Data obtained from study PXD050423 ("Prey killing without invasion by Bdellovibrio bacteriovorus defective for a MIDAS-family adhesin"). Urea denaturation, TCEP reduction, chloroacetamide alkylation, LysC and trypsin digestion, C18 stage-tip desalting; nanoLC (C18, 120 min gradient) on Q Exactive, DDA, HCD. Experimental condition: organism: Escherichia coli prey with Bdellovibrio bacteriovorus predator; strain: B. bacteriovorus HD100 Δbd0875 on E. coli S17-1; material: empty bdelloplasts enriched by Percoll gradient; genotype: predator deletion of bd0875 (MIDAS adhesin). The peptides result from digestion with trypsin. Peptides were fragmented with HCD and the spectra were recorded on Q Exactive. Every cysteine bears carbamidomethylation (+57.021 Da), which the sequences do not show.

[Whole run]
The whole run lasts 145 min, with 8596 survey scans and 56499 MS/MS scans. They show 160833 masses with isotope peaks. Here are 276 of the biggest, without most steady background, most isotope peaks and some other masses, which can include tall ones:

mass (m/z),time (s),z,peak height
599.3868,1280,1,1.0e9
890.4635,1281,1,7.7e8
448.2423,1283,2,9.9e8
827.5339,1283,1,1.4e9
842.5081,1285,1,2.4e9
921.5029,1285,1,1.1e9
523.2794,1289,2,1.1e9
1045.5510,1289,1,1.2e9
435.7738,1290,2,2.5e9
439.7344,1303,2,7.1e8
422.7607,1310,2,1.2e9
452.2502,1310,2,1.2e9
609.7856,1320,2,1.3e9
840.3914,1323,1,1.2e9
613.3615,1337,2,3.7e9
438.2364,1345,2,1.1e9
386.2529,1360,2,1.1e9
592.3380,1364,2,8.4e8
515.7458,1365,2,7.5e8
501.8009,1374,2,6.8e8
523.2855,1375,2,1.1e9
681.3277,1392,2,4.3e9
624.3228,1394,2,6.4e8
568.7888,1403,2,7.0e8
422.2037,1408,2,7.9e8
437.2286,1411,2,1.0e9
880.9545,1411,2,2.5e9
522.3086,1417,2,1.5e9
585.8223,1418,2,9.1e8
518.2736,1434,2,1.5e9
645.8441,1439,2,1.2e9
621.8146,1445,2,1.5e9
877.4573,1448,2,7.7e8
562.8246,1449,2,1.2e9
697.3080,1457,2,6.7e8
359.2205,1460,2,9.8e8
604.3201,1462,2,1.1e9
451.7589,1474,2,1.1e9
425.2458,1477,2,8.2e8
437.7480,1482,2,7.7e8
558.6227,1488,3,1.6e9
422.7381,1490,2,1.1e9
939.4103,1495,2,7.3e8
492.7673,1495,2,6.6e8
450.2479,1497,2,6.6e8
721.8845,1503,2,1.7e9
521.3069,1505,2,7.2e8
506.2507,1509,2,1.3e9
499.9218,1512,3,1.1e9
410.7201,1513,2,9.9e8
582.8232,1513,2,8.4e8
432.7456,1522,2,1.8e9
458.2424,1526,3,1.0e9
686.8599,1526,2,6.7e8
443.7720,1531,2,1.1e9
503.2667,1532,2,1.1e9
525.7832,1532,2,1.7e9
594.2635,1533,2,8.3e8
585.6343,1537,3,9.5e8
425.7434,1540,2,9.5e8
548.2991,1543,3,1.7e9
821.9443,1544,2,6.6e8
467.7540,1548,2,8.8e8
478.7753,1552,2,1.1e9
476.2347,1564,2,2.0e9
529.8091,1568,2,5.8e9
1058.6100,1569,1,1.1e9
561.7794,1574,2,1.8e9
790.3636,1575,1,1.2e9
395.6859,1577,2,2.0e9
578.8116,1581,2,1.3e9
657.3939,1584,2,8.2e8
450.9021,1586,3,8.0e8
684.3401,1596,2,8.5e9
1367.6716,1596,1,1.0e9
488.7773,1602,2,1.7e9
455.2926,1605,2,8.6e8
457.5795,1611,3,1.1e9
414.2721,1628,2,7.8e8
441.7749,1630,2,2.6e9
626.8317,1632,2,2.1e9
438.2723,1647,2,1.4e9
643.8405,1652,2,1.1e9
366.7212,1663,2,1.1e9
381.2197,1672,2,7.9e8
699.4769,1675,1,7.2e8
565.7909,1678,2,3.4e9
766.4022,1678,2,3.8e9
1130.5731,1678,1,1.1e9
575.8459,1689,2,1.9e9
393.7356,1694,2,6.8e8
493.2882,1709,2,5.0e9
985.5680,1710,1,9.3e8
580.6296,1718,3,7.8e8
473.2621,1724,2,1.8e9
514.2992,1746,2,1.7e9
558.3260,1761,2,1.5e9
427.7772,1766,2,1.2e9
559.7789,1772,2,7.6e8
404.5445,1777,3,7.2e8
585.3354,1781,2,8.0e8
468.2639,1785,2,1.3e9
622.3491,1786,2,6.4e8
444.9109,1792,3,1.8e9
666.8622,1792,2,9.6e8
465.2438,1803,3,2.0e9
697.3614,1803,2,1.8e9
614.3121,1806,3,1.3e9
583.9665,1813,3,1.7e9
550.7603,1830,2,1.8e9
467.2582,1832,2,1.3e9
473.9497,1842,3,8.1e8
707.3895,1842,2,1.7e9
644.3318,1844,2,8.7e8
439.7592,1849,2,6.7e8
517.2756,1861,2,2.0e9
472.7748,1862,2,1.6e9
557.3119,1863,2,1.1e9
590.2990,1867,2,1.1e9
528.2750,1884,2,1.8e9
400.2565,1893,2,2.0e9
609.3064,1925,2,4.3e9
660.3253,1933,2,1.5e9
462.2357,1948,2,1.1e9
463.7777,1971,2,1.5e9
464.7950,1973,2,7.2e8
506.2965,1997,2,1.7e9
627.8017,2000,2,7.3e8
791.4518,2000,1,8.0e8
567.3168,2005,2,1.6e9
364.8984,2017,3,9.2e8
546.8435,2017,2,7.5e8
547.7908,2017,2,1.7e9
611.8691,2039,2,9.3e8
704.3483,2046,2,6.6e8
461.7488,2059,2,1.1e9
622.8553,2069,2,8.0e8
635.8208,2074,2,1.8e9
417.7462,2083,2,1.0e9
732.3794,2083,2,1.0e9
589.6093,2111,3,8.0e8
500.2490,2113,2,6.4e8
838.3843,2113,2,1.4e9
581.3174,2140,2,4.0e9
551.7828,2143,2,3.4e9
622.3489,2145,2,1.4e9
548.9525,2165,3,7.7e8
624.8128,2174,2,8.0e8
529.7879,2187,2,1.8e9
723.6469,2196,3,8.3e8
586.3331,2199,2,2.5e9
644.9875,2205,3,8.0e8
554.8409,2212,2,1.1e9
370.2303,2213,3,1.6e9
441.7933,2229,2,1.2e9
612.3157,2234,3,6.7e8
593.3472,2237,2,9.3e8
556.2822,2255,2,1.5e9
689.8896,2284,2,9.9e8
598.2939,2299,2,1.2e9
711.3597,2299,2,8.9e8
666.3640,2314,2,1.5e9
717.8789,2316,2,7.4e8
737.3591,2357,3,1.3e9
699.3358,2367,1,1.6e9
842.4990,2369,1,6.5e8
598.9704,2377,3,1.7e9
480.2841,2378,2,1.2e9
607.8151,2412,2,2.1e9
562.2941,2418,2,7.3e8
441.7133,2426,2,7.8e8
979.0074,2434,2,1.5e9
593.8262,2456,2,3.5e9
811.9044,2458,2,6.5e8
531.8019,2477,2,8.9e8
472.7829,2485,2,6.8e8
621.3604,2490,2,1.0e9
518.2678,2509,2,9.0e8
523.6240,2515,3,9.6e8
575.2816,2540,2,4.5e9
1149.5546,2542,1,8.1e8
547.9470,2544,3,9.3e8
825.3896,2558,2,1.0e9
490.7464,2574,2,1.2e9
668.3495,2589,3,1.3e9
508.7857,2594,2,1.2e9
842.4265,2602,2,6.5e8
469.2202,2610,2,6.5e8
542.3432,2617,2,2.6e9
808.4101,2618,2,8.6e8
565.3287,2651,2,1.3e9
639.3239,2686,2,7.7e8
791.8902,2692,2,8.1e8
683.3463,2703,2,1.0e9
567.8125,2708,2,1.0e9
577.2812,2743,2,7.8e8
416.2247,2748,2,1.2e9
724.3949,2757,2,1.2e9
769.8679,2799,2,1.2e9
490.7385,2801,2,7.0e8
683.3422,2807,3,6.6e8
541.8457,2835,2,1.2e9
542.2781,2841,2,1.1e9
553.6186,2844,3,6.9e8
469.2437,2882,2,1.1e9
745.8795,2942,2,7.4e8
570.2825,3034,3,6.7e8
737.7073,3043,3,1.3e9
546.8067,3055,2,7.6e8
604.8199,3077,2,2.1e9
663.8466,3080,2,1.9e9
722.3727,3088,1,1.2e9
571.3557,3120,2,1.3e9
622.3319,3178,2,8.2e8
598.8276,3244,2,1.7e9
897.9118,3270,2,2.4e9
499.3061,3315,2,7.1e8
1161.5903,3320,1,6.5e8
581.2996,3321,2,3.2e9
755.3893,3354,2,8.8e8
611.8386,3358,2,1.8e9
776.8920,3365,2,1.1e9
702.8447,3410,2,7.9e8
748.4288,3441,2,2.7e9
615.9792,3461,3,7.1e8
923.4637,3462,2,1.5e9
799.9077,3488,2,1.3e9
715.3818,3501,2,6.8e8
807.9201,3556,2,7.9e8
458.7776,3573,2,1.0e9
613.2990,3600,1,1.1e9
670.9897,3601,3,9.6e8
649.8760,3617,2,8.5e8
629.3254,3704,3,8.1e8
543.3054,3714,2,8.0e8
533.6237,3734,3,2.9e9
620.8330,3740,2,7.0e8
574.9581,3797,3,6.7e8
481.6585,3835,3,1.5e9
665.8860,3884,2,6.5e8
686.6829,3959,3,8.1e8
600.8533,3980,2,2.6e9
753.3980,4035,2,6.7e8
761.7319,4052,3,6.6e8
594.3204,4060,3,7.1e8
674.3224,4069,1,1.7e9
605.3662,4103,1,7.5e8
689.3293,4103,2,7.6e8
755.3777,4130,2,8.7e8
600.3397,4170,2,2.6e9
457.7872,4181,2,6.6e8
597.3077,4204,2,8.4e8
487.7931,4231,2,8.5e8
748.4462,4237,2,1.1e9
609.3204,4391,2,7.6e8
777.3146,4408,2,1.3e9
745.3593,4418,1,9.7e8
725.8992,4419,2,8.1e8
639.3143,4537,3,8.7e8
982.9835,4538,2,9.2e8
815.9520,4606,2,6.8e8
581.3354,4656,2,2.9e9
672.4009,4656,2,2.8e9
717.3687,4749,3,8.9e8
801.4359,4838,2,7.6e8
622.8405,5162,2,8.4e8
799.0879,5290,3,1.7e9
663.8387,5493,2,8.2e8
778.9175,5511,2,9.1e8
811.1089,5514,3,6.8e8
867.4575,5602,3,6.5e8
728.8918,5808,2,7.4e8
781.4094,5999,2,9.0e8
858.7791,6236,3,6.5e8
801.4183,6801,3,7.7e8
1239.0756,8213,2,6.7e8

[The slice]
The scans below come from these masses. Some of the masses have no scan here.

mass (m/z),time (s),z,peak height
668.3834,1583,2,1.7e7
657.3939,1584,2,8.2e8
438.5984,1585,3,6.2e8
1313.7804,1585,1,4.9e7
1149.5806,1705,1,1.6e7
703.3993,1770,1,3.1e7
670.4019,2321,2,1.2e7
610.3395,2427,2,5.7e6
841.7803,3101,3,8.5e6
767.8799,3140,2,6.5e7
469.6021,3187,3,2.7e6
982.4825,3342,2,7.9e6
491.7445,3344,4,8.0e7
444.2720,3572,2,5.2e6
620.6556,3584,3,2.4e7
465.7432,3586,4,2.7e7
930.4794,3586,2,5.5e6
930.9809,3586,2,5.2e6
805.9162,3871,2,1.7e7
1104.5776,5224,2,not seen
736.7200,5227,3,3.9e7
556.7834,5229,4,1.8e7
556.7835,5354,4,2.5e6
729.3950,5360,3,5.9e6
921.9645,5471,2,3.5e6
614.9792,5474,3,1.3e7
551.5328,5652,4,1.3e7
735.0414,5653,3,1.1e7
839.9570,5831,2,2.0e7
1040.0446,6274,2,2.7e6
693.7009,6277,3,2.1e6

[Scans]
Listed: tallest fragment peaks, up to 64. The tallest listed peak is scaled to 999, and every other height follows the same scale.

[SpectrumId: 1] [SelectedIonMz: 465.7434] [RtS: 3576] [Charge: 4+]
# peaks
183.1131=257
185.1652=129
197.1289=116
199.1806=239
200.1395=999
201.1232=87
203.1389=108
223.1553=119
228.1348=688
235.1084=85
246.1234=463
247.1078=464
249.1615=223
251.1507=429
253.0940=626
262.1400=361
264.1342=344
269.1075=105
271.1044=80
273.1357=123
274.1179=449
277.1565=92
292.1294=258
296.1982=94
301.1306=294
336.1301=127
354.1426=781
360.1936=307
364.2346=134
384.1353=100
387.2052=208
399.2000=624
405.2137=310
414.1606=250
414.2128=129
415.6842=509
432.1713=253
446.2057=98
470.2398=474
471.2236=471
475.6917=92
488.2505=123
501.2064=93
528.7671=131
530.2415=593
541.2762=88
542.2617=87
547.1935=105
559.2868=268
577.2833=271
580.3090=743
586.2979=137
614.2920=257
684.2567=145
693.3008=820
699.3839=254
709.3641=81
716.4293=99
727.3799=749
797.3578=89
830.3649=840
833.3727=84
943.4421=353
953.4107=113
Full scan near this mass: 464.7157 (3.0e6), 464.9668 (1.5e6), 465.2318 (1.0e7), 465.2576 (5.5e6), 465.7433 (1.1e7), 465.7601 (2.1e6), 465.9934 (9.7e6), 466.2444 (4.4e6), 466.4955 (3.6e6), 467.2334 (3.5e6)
Top hit: QYITALNIIHYMHDK
Confidence: 0.99
Ions assigned: 262.1400 is y2, 264.1342 is a2, 274.1179 is b2-H2O, 292.1294 is b2, 364.2346 is int. IIH, 384.1353 is int. MHD, 387.2052 is b3-H2O, 399.2000 is y3, 405.2137 is b3, 414.2128 is int. IHY, 415.6842 is y6++, 432.1713 is int. HYM, 488.2505 is b4-H2O, 528.7671 is y8++, 530.2415 is y4, 547.1935 is int. YMHD, 559.2868 is b5-H2O, 577.2833 is y9-NH3++, 693.3008 is y5, 830.3649 is y6, 943.4421 is y7

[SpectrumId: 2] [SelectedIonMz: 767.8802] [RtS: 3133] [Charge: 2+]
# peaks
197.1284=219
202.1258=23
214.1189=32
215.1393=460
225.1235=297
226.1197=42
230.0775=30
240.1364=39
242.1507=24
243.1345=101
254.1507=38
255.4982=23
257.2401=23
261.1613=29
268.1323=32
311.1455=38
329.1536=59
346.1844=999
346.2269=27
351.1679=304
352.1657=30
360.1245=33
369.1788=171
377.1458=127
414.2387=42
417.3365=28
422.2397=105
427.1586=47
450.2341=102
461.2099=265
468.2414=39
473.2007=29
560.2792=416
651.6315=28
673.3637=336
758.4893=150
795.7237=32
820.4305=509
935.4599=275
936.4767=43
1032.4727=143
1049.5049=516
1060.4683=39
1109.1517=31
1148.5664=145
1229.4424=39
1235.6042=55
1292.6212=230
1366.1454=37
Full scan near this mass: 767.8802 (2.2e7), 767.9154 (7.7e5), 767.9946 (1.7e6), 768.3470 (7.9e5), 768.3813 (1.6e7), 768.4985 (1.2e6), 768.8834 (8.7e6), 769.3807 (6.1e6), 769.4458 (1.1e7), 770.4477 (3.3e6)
Top hit: ELGSVNDFIVDGNR
Confidence: 0.99
Ions assigned: 214.1189 is int. VN, 215.1393 is a2, 225.1235 is b2-H2O, 230.0775 is int. ND, 243.1345 is b2, 261.1613 is int. FI, 329.1536 is y3-NH3, 346.1844 is y3, 369.1788 is b4-H2O, 377.1458 is int. NDF, 461.2099 is y4, 560.2792 is y5, 673.3637 is y6, 820.4305 is y7, 935.4599 is y8, 1032.4727 is y9-NH3, 1049.5049 is y9, 1148.5664 is y10, 1235.6042 is y11, 1292.6212 is y12

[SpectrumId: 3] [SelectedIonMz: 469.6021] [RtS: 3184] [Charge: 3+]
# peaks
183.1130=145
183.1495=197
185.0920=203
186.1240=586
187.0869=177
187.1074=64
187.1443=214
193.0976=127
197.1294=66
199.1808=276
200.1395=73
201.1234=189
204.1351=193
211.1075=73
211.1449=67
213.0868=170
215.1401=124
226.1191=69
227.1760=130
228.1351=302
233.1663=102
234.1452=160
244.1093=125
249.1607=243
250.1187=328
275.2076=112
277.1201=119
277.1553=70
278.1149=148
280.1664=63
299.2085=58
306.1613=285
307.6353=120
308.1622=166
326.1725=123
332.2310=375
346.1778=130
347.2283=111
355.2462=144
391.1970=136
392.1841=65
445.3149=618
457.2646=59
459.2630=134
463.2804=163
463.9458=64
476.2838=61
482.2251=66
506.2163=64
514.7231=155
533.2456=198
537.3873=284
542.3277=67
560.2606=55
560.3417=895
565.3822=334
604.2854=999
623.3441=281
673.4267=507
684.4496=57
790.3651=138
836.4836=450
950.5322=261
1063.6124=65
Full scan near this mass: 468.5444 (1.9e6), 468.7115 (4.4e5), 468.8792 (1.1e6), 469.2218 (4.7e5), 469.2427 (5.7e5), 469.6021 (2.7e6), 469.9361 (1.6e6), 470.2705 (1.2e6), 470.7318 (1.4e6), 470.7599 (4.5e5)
Top hit: ETILNYIDIGKK
Confidence: 0.99
Ions assigned: 213.0868 is b2-H2O, 275.2076 is y2, 299.2085 is int. IGK, 326.1725 is b3-H2O, 332.2310 is y3, 391.1970 is int. LNY, 392.1841 is int. YID, 445.3149 is y4, 457.2646 is b4, 542.3277 is y5-H2O, 560.3417 is y5, 673.4267 is y6, 836.4836 is y7, 950.5322 is y8, 1063.6124 is y9

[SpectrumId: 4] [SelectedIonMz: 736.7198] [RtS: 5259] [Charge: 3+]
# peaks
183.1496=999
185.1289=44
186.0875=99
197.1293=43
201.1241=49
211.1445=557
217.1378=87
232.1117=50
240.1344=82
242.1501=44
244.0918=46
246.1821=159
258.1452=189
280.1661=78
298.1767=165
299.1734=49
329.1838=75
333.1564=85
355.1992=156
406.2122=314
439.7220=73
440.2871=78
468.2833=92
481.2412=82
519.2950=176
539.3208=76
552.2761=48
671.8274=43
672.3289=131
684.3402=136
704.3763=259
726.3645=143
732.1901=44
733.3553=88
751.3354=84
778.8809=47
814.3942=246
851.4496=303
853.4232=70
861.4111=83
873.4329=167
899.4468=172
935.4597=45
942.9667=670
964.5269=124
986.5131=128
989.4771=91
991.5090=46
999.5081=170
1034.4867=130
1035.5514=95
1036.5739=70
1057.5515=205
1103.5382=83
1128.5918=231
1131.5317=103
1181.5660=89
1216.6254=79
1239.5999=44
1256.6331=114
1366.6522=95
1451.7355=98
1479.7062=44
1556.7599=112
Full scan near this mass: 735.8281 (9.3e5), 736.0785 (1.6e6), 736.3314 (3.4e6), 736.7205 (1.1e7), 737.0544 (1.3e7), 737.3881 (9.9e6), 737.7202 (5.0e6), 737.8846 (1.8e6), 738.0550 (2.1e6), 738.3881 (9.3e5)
Top hit: unknown

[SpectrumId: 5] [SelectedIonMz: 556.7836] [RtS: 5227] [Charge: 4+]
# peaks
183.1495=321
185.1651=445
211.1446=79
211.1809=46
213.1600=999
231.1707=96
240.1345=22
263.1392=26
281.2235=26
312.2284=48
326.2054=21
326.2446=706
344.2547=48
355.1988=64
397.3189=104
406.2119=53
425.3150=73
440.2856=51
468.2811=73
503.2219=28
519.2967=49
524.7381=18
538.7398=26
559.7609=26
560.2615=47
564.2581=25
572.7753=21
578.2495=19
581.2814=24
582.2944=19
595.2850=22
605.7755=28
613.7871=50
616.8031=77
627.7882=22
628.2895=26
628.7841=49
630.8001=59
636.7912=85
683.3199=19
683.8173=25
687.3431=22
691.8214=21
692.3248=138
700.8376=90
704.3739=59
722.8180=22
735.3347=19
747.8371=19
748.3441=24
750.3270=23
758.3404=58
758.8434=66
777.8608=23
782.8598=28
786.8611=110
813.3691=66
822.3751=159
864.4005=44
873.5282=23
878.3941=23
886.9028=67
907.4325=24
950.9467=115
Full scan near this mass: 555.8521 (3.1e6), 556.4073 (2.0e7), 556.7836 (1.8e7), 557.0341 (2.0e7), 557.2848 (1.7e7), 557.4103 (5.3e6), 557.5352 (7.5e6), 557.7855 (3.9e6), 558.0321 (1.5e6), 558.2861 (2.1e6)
Top hit: not identified

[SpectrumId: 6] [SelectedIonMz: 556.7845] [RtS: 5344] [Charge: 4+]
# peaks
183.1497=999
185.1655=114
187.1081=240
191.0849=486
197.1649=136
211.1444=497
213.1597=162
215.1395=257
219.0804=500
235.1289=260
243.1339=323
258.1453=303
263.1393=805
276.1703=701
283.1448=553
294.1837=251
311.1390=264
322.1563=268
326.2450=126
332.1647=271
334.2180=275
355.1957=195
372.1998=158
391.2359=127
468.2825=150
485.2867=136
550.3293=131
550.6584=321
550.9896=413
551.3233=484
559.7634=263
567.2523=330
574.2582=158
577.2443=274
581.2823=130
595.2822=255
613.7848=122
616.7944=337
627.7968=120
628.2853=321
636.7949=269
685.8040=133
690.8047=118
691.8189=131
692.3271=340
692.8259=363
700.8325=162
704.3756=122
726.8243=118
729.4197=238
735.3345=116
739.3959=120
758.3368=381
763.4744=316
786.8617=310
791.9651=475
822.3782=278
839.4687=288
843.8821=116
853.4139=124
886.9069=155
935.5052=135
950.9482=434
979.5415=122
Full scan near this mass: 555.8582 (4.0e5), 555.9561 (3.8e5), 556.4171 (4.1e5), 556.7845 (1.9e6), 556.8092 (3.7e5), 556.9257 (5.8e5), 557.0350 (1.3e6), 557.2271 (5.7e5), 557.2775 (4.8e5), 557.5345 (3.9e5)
Top hit: IPISGIAGDQQAALFGQLCVK with a calcium ion in place of two protons (+37.947 Da); the site is not settled
Confidence: 0.40
Ions assigned: 183.1497 is a2, 211.1444 is b2, 468.2825 is b5, 704.3756 is y6, 786.8617 is y14++, 822.3782 is y15++, 950.9482 is y18++

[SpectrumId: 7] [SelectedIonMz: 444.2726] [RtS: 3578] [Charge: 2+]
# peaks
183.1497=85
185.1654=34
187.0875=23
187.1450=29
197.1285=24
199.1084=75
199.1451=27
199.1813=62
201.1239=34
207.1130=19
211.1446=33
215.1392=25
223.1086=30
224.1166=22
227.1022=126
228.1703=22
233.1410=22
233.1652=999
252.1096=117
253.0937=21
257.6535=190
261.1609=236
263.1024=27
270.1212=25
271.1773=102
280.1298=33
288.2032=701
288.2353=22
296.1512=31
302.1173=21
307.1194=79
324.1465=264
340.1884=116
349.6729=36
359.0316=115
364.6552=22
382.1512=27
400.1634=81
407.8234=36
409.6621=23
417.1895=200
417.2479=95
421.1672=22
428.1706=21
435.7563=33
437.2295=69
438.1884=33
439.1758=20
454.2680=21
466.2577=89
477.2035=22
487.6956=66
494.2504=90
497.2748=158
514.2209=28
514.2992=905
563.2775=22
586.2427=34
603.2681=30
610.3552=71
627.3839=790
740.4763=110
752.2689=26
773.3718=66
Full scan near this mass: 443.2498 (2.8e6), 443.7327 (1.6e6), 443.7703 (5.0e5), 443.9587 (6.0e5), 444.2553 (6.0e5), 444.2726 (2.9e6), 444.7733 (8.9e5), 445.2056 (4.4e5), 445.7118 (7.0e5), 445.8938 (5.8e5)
Top hit: FILPELR
Confidence: 0.99
Ions assigned: 183.1497 is int. LP-CO, 199.1084 is int. PE-CO, 211.1446 is int. LP, 227.1022 is int. PE, 233.1652 is a2, 257.6535 is y4++, 261.1609 is b2, 271.1773 is y2-NH3, 288.2032 is y2, 340.1884 is int. LPE, 417.2479 is y3, 435.7563 is precursor-NH3++, 497.2748 is y4-NH3, 514.2992 is y4, 610.3552 is y5-NH3, 627.3839 is y5, 740.4763 is y6

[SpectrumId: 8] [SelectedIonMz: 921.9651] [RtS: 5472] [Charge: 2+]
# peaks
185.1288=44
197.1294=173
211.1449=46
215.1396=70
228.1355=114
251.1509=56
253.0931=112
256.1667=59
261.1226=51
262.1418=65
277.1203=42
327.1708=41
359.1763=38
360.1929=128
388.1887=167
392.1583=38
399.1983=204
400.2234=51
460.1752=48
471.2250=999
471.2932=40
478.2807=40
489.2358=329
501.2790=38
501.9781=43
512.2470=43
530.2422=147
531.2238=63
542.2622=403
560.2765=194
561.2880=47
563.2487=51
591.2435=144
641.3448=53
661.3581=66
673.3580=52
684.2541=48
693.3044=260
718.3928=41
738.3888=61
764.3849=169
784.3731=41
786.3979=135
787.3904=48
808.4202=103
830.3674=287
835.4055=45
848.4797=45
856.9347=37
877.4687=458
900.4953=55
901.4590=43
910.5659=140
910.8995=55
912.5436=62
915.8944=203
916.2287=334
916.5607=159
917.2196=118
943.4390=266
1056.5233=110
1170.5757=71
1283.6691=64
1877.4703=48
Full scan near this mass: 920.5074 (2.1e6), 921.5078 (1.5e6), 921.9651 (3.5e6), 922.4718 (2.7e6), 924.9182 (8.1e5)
Compared with scan 1, this peptide measures about 17.03 Da lighter. The peaks in common include scan 1's y2, y3, y4, y5, y6 and y7. Shifted by that mass: scan 1's b3 to 388.1887.
Top hit: (-17.03)-QYITALNIIHYMHDK
Confidence: 0.99
Ions assigned: 185.1288 is int. AL, 197.1294 is int. IT-H2O, 215.1396 is int. IT, 228.1355 is int. LN, 251.1509 is int. IH, 253.0931 is int. HD, 262.1418 is y2, 360.1929 is a3, 388.1887 is b3, 399.1983 is y3, 400.2234 is int. TALN, 471.2250 is b4-H2O, 478.2807 is int. NIIH, 489.2358 is b4, 530.2422 is y4, 542.2622 is b5-H2O, 560.2765 is b5, 673.3580 is b6, 693.3044 is y5, 787.3904 is b7, 830.3674 is y6, 900.4953 is b8, 943.4390 is y7, 1056.5233 is y8, 1170.5757 is y9, 1283.6691 is y10

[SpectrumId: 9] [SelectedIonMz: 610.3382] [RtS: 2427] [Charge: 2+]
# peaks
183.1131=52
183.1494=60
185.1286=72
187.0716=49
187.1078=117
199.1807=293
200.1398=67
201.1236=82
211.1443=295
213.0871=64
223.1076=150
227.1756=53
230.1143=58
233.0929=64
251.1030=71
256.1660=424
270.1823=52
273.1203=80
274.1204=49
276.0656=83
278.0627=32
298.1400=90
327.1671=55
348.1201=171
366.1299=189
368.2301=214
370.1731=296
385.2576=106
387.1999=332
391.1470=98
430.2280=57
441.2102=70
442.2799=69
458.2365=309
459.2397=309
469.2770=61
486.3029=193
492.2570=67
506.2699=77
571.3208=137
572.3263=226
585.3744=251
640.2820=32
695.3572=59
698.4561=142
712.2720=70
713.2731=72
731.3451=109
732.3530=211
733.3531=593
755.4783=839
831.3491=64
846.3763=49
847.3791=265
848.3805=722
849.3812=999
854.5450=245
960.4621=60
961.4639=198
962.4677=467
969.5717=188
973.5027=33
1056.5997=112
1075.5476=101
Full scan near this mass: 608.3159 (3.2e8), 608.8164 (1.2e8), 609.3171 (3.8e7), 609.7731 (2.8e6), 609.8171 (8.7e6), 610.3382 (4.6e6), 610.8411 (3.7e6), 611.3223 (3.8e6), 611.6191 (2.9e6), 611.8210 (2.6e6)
Top hit: YSDVGLVTPLR
Confidence: 0.99
Ions assigned: 223.1076 is a2, 233.0929 is b2-H2O, 251.1030 is b2, 270.1823 is int. VGL, 348.1201 is b3-H2O, 366.1299 is b3, 368.2301 is y3-NH3, 385.2576 is y3, 469.2770 is y4-NH3, 486.3029 is y4, 585.3744 is y5, 698.4561 is y6, 755.4783 is y7, 854.5450 is y8, 969.5717 is y9, 1056.5997 is y10

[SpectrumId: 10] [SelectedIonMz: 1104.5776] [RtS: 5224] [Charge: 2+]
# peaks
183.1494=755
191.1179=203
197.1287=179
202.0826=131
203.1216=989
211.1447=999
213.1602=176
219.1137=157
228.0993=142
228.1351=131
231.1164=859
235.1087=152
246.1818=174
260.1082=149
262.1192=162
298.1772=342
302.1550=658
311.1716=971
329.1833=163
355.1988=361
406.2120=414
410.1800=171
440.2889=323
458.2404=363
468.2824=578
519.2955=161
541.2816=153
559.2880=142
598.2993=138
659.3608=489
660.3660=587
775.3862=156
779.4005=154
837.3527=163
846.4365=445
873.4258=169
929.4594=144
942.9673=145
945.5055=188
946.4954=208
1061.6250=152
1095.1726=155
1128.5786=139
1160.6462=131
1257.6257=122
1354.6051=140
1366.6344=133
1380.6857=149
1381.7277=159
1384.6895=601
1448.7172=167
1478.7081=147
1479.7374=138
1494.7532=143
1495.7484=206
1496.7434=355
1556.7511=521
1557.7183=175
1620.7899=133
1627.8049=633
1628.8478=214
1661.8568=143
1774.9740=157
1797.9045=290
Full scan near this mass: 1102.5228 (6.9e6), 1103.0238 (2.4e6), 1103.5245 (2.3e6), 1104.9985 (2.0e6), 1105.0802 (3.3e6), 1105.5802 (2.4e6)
Top hit: none found

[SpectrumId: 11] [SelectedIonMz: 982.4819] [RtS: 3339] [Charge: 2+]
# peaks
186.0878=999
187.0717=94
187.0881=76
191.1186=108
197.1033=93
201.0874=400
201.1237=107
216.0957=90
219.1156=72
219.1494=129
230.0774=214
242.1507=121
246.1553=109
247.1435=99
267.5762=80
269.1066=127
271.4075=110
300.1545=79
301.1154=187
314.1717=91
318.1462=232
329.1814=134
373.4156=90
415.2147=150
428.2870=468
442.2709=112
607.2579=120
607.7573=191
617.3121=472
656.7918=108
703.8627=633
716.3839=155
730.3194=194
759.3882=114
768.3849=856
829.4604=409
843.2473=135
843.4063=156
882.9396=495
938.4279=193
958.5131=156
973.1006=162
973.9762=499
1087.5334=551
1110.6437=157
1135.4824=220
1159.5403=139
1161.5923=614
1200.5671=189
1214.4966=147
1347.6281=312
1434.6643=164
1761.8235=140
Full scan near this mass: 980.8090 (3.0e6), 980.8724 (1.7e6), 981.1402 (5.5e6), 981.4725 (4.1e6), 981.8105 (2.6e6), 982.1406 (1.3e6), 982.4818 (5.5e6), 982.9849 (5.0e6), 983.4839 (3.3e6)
Top hit: AELDEYREELVSHFAR
Confidence: 0.99
Ions assigned: 201.0874 is b2, 246.1553 is y2, 314.1717 is b3, 617.3121 is y5, 703.8627 is y11++, 716.3839 is y6, 759.3882 is y12-H2O++, 768.3849 is y12++, 829.4604 is y7, 958.5131 is y8, 973.9762 is precursor-NH3++, 1087.5334 is y9, 1135.4824 is b9, 1347.6281 is b11, 1434.6643 is b12

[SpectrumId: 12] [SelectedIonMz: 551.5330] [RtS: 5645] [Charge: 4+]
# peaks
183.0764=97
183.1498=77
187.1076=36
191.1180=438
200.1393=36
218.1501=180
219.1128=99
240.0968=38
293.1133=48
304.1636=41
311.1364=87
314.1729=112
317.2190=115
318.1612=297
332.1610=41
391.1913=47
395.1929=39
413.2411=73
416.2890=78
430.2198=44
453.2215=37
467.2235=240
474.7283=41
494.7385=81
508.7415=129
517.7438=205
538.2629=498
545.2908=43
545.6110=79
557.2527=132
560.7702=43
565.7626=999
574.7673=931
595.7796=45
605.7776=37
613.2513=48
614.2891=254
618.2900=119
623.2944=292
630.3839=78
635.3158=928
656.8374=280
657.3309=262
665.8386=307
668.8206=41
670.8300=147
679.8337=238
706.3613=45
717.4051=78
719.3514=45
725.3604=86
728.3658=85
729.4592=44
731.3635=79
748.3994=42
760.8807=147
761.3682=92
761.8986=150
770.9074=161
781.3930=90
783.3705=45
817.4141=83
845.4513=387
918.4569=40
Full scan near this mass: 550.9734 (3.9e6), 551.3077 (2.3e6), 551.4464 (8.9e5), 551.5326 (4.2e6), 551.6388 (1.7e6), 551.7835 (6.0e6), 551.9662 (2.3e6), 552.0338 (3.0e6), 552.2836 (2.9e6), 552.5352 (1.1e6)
Top hit: EAQQLLALENPLPLPAYER and a calcium ion in place of two protons (+37.947 Da), position not fixed by the fragments
Confidence: 0.90
Ions assigned: 183.0764 is b2-H2O, 304.1636 is y2, 311.1364 is b3-H2O, 318.1612 is y5++, 332.1610 is int. PAY, 467.2235 is y3, 538.2629 is y4, 618.2900 is y5-NH3, 635.3158 is y5, 668.8206 is y11++, 725.3604 is y12++, 731.3635 is y6-NH3, 748.3994 is y6, 760.8807 is y13++, 817.4141 is y14++, 845.4513 is y7

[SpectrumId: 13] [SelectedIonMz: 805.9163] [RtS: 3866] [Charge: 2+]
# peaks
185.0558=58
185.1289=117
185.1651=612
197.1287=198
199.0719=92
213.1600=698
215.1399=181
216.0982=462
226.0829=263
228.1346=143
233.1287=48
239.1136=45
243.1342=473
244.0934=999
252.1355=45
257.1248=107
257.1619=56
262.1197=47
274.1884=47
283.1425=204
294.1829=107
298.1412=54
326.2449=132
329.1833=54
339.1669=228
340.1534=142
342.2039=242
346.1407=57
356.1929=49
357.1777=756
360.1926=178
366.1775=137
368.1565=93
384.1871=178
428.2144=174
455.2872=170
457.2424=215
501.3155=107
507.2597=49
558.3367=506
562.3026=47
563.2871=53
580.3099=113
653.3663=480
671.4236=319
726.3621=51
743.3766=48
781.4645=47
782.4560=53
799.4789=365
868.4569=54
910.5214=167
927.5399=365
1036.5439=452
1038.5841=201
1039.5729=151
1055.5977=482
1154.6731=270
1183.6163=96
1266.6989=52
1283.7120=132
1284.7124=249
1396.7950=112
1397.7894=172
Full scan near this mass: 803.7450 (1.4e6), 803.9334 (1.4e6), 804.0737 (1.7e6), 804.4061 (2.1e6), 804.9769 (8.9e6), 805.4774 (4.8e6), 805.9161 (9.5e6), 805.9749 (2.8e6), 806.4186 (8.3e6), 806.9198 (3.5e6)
Top hit: NEIAFPANTPVYFK
Confidence: 0.99
Ions assigned: 216.0982 is a2, 226.0829 is b2-H2O, 244.0934 is b2, 283.1425 is int. PAN, 294.1829 is y2, 329.1833 is a3, 339.1669 is b3-H2O, 340.1534 is b3-NH3, 357.1777 is b3, 360.1926 is int. PVY, 384.1871 is int. PANT, 428.2144 is b4, 457.2424 is y3, 507.2597 is int. PVYF, 580.3099 is int. PANTPV, 653.3663 is y5, 743.3766 is b7, 868.4569 is y7, 1036.5439 is y9, 1183.6163 is y10

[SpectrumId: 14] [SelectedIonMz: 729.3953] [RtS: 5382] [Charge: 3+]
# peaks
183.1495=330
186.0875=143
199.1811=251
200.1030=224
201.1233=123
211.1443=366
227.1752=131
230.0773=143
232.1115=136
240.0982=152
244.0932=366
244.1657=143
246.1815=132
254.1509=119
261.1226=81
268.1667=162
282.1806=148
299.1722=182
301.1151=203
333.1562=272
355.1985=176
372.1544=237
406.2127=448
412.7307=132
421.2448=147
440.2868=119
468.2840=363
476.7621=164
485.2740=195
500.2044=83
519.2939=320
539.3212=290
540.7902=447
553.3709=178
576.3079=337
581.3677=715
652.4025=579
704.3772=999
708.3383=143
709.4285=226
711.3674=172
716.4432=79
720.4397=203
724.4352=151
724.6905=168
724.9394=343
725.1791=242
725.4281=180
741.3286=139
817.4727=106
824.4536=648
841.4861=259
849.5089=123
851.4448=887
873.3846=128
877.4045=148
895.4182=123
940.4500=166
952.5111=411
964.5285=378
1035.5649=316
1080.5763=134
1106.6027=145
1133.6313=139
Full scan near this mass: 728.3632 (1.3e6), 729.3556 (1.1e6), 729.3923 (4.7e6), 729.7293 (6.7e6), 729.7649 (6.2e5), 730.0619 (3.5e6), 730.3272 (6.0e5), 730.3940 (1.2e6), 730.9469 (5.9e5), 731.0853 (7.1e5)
Top hit: IPISGIAGDQQAALFGQLCVK
Confidence: 0.85
Also possible: PIISGIAGDQQAALFGQLCVK - 0.10
The order of two neighbouring residues is in doubt.
Ions assigned (top candidate): 183.1495 is a2, 186.0875 is int. GQ, 200.1030 is int. QA, 201.1233 is int. IS, 211.1443 is b2, 244.0932 is int. DQ, 246.1815 is y2, 299.1722 is int. GQL, 301.1151 is int. GDQ, 333.1562 is int. FGQ, 355.1985 is int. PISG, 372.1544 is int. DQQ, 406.2127 is y3, 440.2868 is a5, 468.2840 is b5, 519.2939 is y4, 539.3212 is int. PISGIA, 553.3709 is a6, 581.3677 is b6, 652.4025 is b7, 704.3772 is y6, 709.4285 is b8, 824.4536 is b9, 851.4448 is y7, 952.5111 is b10, 964.5285 is y8, 1035.5649 is y9, 1080.5763 is b11, 1106.6027 is y10

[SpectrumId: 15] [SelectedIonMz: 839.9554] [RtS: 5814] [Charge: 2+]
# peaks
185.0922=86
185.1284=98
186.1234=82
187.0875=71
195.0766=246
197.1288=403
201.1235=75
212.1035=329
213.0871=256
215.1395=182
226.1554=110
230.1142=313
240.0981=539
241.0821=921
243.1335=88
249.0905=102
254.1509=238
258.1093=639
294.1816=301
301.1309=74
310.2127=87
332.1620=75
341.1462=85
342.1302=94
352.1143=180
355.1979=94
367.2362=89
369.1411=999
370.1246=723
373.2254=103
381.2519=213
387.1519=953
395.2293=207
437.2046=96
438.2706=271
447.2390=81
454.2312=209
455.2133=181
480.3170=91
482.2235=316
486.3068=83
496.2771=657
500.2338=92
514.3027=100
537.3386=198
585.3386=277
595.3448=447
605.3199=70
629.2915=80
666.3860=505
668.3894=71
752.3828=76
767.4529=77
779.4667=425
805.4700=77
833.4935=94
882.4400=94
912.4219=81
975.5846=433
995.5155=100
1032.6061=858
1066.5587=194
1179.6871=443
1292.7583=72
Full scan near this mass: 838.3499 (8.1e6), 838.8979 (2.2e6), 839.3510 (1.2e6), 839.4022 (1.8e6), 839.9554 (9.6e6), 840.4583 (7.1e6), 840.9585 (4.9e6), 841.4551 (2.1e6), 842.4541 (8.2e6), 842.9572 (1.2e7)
Top hit: QEEIFGPVLAVTTFK
Confidence: 0.99
Ions assigned: 185.1284 is int. LA, 197.1288 is int. PV, 201.1235 is int. VT, 215.1395 is int. EI-CO, 230.1142 is a2, 240.0981 is b2-H2O, 241.0821 is b2-NH3, 243.1335 is int. EI, 254.1509 is int. GPV, 258.1093 is b2, 294.1816 is y2, 310.2127 is int. PVL, 367.2362 is int. GPVL, 369.1411 is b3-H2O, 370.1246 is b3-NH3, 381.2519 is int. PVLA, 387.1519 is b3, 395.2293 is y3, 480.3170 is int. PVLAV, 482.2235 is b4-H2O, 496.2771 is y4, 500.2338 is b4, 595.3448 is y5, 629.2915 is b5-H2O, 666.3860 is y6, 779.4667 is y7, 882.4400 is b8-H2O, 975.5846 is y9, 995.5155 is b9-H2O, 1032.6061 is y10, 1066.5587 is b10-H2O, 1179.6871 is y11, 1292.7583 is y12

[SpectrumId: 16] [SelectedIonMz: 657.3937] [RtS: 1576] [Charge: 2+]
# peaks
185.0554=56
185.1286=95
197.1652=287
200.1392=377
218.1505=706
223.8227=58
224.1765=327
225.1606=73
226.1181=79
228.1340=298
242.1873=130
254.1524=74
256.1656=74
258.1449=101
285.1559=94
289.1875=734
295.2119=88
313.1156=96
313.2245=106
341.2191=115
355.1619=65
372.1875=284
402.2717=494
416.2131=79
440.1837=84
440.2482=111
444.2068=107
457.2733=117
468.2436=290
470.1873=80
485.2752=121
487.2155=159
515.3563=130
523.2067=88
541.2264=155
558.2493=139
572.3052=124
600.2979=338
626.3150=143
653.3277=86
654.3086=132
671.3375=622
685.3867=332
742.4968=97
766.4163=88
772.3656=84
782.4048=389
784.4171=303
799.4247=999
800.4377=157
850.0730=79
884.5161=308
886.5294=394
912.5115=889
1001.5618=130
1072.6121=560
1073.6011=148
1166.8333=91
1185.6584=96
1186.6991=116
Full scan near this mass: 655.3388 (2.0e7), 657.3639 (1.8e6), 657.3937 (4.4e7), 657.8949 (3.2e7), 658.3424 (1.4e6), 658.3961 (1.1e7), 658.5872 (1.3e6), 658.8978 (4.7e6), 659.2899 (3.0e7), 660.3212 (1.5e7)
Top hit: KLADSGLNIIAAK
Confidence: 0.99
Ions assigned: 185.1286 is int. LA, 200.1392 is y2-H2O, 218.1505 is y2, 224.1765 is b2-H2O, 225.1606 is b2-NH3, 228.1340 is int. LN, 242.1873 is b2, 256.1656 is int. IAA, 258.1449 is int. SGL, 285.1559 is int. GLN, 289.1875 is y3, 295.2119 is b3-H2O, 313.2245 is b3, 341.2191 is int. LNI, 372.1875 is int. SGLN, 402.2717 is y4, 515.3563 is y5, 572.3052 is b6, 685.3867 is b7, 782.4048 is b8-NH3, 799.4247 is b8, 884.5161 is a9, 886.5294 is y9, 912.5115 is b9, 1001.5618 is y10, 1072.6121 is y11

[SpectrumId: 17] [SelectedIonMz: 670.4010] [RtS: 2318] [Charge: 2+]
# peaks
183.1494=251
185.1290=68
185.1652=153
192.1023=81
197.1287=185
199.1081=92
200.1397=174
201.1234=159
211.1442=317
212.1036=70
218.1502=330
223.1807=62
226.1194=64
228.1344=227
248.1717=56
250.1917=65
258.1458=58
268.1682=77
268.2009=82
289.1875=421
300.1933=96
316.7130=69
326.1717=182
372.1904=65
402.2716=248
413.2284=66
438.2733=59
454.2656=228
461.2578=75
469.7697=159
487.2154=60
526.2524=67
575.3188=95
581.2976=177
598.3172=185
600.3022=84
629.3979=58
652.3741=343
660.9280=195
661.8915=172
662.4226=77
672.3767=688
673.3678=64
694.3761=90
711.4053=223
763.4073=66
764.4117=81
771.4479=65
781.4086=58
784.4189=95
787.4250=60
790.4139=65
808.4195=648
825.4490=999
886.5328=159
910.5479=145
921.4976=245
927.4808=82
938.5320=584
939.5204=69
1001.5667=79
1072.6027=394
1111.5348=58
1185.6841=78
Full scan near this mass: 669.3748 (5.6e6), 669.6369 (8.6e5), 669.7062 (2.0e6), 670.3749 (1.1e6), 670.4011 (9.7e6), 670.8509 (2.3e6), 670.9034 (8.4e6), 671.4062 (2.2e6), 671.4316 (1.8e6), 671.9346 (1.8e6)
Compared with scan 16, this peptide measures about 26.01 Da heavier. Recurring here: scan 16's y2, y3, y4, y9, y10 and y11. Shifted by that mass: scan 16's b2 to 268.2009, b6 to 598.3172, b7 to 711.4053, b8 to 825.4490, b9 to 938.5320.
Top hit: (+26.02)-KLADSGLNIIAAK
Confidence: 0.90
Ions assigned: 185.1290 is int. LA, 200.1397 is y2-H2O, 201.1234 is y2-NH3, 218.1502 is y2, 228.1344 is int. LN, 250.1917 is b2-H2O, 258.1458 is int. SGL, 268.2009 is b2, 289.1875 is y3, 372.1904 is int. SGLN, 402.2716 is y4, 413.2284 is b8++, 454.2656 is b4, 461.2578 is b9-NH3++, 469.7697 is b9++, 581.2976 is b6-NH3, 598.3172 is b6, 629.3979 is y6, 661.8915 is precursor-NH3++, 694.3761 is b7-NH3, 711.4053 is b7, 808.4195 is b8-NH3, 825.4490 is b8, 886.5328 is y9, 921.4976 is b9-NH3, 938.5320 is b9, 1001.5667 is y10, 1072.6027 is y11, 1185.6841 is y12

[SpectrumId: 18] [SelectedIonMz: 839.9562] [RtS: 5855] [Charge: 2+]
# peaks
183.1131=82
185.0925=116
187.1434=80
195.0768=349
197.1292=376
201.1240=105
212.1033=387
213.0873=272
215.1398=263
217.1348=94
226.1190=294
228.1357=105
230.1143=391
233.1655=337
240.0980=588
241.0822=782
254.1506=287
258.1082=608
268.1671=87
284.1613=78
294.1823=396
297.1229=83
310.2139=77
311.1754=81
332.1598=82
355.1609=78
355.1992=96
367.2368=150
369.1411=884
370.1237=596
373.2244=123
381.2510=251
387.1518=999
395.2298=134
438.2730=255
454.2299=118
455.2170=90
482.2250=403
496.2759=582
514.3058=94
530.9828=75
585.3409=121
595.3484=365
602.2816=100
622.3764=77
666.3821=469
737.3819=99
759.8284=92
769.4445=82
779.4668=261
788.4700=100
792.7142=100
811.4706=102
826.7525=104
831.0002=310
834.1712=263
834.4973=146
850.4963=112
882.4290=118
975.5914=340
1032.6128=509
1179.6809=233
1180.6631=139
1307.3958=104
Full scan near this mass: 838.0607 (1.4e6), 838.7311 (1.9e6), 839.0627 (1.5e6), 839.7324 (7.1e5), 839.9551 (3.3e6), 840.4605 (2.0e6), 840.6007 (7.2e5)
Same precursor as scan 15. The peaks in common include scan 15's y3, y4, y5, y6, y7, y9, y10 and y11.
Top hit: QEEIFGPVLAVTTFK
Confidence: 0.99
Ions assigned: 183.1131 is int. VT-H2O, 197.1292 is int. PV, 201.1240 is int. VT, 230.1143 is a2, 240.0980 is b2-H2O, 241.0822 is b2-NH3, 254.1506 is int. GPV, 258.1082 is b2, 294.1823 is y2, 310.2139 is int. PVL, 367.2368 is int. GPVL, 369.1411 is b3-H2O, 370.1237 is b3-NH3, 381.2510 is int. PVLA, 387.1518 is b3, 395.2298 is y3, 482.2250 is b4-H2O, 496.2759 is y4, 595.3484 is y5, 666.3821 is y6, 779.4668 is y7, 882.4290 is b8-H2O, 975.5914 is y9, 1032.6128 is y10, 1179.6809 is y11

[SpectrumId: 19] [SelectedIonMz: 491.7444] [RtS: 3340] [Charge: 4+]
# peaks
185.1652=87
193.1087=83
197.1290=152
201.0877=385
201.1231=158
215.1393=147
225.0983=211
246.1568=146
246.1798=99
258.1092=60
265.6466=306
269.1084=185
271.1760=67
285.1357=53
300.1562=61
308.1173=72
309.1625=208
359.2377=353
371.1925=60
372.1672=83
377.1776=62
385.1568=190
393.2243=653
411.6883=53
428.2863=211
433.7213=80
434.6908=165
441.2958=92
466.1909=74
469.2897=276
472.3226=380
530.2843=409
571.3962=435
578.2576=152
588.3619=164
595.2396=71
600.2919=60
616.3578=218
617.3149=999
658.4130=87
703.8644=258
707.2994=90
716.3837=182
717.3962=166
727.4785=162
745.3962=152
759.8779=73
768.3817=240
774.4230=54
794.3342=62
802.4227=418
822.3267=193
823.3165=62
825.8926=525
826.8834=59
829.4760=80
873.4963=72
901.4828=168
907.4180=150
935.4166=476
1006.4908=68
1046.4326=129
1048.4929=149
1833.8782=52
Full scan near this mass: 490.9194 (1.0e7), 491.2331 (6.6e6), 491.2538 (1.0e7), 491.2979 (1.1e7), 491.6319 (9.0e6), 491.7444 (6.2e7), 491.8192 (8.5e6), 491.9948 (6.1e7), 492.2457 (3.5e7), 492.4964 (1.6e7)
The same neutral mass as scan 11, at another charge and at about the same time. Shared peaks include that scan's b2, y2, y5, y6, y7, y11++ and y12++.
Top hit: AELDEYREELVSHFAR
Confidence: 0.99
Ions assigned: 201.0877 is b2, 246.1568 is y2, 265.6466 is y4++, 300.1562 is y5-H2O++, 309.1625 is y5++, 372.1672 is int. SHF, 393.2243 is y3, 530.2843 is y4, 578.2576 is int. EYRE, 600.2919 is y5-NH3, 617.3149 is y5, 703.8644 is y11++, 716.3837 is y6, 759.8779 is y12-NH3++, 768.3817 is y12++, 825.8926 is y13++, 829.4760 is y7
Probable co-eluting peptide: RLQAFEGVVIAIR, charge 3, m/z 491.30; its peaks: 469.2897 is b4, 472.3226 is y4, 571.3962 is y5, 616.3578 is b5, 745.3962 is b6, 802.4227 is b7

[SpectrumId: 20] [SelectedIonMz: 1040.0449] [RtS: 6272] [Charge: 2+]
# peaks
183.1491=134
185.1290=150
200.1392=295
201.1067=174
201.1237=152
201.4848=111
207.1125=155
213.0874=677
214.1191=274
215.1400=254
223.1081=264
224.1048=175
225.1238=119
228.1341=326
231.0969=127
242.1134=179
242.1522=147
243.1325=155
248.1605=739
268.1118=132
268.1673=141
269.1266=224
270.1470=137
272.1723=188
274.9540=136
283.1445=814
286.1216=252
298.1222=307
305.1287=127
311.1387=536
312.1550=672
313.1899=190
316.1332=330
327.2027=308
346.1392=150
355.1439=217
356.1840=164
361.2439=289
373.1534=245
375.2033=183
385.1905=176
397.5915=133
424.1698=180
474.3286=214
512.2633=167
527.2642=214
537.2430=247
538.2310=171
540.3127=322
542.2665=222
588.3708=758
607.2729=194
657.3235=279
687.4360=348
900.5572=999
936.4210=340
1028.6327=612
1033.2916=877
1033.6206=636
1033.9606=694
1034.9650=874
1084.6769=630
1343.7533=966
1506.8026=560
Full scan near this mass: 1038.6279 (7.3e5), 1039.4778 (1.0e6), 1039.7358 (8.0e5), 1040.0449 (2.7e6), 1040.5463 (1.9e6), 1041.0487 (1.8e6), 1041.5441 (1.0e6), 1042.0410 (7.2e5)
Top hit: GPMSSLYGSDALGGVVNIITK
Confidence: 0.99
Ions assigned: 214.1191 is int. GGV, 228.1341 is int. LGG, 248.1605 is y2, 268.1118 is b3-H2O, 286.1216 is b3, 298.1222 is int. PMS-H2O, 316.1332 is int. PMS, 327.2027 is int. VNI, 355.1439 is b4-H2O, 361.2439 is y3, 373.1534 is b4, 474.3286 is y4, 588.3708 is y5, 687.4360 is y6, 900.5572 is y9, 1084.6769 is y11, 1343.7533 is y14, 1506.8026 is y15

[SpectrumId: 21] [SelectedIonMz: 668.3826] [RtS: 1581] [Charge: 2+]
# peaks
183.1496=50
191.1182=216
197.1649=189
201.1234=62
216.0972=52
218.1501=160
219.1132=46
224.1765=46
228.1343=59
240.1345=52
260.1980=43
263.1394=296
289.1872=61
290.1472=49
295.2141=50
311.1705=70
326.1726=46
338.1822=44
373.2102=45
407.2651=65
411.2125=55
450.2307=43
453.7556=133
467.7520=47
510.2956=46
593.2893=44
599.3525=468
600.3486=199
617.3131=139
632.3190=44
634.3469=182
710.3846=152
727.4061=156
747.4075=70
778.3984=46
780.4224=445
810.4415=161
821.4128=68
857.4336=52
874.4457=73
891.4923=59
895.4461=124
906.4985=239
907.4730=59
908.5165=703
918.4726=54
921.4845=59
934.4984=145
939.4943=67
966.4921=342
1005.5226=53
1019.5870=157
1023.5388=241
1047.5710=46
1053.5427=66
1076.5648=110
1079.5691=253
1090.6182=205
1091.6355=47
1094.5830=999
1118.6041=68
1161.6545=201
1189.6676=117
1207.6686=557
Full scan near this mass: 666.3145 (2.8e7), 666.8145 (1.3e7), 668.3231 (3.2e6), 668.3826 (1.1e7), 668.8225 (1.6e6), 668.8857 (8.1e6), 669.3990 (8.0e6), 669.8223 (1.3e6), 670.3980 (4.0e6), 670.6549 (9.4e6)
Compared with scan 16, this peptide measures about 21.98 Da heavier. The peaks in common include scan 16's y2 and y3. Shifted by that mass: scan 16's b8 to 821.4128, b9 to 934.4984, y10 to 1023.5388, y11 to 1094.5830.
Top hit: KLADSGLNIIAAK and a sodium ion in place of a proton (+21.982 Da), position not fixed by the fragments
Confidence: 0.90
Ions assigned: 201.1234 is y2-NH3, 218.1501 is y2, 224.1765 is b2-H2O, 289.1872 is y3, 295.2141 is b3-H2O, 411.2125 is b8++, 450.2307 is b4, 467.7520 is b9++, 821.4128 is b8, 906.4985 is a9, 934.4984 is b9, 1005.5226 is y10-H2O, 1019.5870 is a10, 1023.5388 is y10, 1047.5710 is b10, 1076.5648 is y11-H2O, 1094.5830 is y11, 1161.6545 is a12, 1189.6676 is b12, 1207.6686 is y12

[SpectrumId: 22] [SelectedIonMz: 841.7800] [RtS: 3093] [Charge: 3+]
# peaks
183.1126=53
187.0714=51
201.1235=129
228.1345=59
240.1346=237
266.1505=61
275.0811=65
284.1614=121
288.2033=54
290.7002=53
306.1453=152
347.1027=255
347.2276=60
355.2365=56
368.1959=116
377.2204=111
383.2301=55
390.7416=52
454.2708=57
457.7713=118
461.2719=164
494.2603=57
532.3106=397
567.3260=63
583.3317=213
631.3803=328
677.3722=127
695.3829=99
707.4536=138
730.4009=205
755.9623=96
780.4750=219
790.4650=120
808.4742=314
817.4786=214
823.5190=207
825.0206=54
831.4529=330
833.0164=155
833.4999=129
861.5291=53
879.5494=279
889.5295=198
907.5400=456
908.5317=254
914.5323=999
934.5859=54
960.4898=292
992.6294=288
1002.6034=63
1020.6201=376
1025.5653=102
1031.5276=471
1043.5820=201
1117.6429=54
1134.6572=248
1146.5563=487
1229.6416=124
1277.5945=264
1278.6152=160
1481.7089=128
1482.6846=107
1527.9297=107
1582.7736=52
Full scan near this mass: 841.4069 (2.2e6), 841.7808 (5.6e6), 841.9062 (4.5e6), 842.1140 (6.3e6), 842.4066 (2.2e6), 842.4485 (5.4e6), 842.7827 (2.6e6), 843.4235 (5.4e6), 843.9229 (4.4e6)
Top hit: EAPLRQIVLNCGEEPSVVANTVK
Confidence: 0.99
Ions assigned: 183.1126 is int. TV-H2O, 187.0714 is int. GE, 201.1235 is int. TV, 228.1345 is int. LN, 275.0811 is int. NC, 284.1614 is b5++, 347.1027 is int. CGE, 347.2276 is y3, 383.2301 is int. PSVV, 454.2708 is b8++, 457.7713 is y9++, 461.2719 is y4, 532.3106 is y5, 567.3260 is b5, 631.3803 is y6, 677.3722 is b6-H2O, 695.3829 is b6, 707.4536 is int. PLRQIV, 780.4750 is a7, 790.4650 is b7-H2O, 808.4742 is b7, 817.4786 is y8, 889.5295 is b8-H2O, 907.5400 is b8, 914.5323 is y9, 992.6294 is a9, 1002.6034 is b9-H2O, 1020.6201 is b9, 1025.5653 is y10-H2O, 1043.5820 is y10, 1117.6429 is b10-NH3, 1134.6572 is b10, 1229.6416 is y12

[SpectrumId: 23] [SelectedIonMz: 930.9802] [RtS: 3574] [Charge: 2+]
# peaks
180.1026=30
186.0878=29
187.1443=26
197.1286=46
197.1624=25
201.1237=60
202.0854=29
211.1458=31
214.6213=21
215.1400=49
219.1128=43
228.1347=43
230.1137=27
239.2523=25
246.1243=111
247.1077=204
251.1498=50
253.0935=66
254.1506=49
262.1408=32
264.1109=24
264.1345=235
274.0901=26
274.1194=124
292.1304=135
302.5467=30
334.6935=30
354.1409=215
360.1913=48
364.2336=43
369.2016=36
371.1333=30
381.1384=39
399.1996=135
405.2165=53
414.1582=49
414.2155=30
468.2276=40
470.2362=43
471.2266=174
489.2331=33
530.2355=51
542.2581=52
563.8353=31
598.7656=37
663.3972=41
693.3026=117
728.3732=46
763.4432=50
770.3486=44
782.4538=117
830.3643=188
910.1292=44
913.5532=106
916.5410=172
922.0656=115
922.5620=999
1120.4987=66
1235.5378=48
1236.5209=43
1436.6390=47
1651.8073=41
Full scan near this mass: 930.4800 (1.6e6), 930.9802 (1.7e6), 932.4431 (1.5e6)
Top hit: QYITALNIIHYMHDK selected as M+1
Confidence: 0.99
Ions assigned: 262.1408 is y2, 264.1345 is a2, 274.1194 is b2-H2O, 292.1304 is b2, 364.2336 is int. IIH, 399.1996 is y3, 405.2165 is b3, 414.2155 is int. IHY, 489.2331 is b4-NH3, 530.2355 is y4, 693.3026 is y5, 728.3732 is y12++, 830.3643 is y6

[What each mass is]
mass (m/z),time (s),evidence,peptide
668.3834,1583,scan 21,"KLADSGLNIIAAK, carrying a sodium ion in place of a proton (+21.982 Da) at an undetermined site"
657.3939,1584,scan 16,KLADSGLNIIAAK
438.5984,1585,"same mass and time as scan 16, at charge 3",KLADSGLNIIAAK
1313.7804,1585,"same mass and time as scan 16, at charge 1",KLADSGLNIIAAK
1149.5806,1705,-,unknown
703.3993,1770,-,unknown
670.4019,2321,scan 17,(+26.02)-KLADSGLNIIAAK
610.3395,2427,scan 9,YSDVGLVTPLR
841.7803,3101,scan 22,EAPLRQIVLNCGEEPSVVANTVK
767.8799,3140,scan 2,ELGSVNDFIVDGNR
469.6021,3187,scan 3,ETILNYIDIGKK
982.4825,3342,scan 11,AELDEYREELVSHFAR
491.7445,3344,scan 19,AELDEYREELVSHFAR
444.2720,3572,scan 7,FILPELR
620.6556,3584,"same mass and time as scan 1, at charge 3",QYITALNIIHYMHDK
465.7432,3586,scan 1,QYITALNIIHYMHDK
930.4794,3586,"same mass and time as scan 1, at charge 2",QYITALNIIHYMHDK
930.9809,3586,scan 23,QYITALNIIHYMHDK selected as M+1
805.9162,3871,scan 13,NEIAFPANTPVYFK
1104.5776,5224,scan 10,unknown
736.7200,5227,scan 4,unknown
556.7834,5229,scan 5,unknown
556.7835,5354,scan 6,"IPISGIAGDQQAALFGQLCVK, carrying a calcium ion in place of two protons (+37.947 Da) at an undetermined site (only a guess)"
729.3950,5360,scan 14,IPISGIAGDQQAALFGQLCVK
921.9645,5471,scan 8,(-17.03)-QYITALNIIHYMHDK
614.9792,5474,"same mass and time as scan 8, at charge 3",(-17.03)-QYITALNIIHYMHDK
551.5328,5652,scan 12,"EAQQLLALENPLPLPAYER and a calcium ion in place of two protons (+37.947 Da), position not fixed by the fragments"
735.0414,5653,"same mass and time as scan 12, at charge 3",EAQQLLALENPLPLPAYER with a calcium ion in place of two protons (+37.947 Da); the site is not settled
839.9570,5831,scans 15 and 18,QEEIFGPVLAVTTFK
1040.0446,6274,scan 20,GPMSSLYGSDALGGVVNIITK
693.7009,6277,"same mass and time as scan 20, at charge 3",GPMSSLYGSDALGGVVNIITK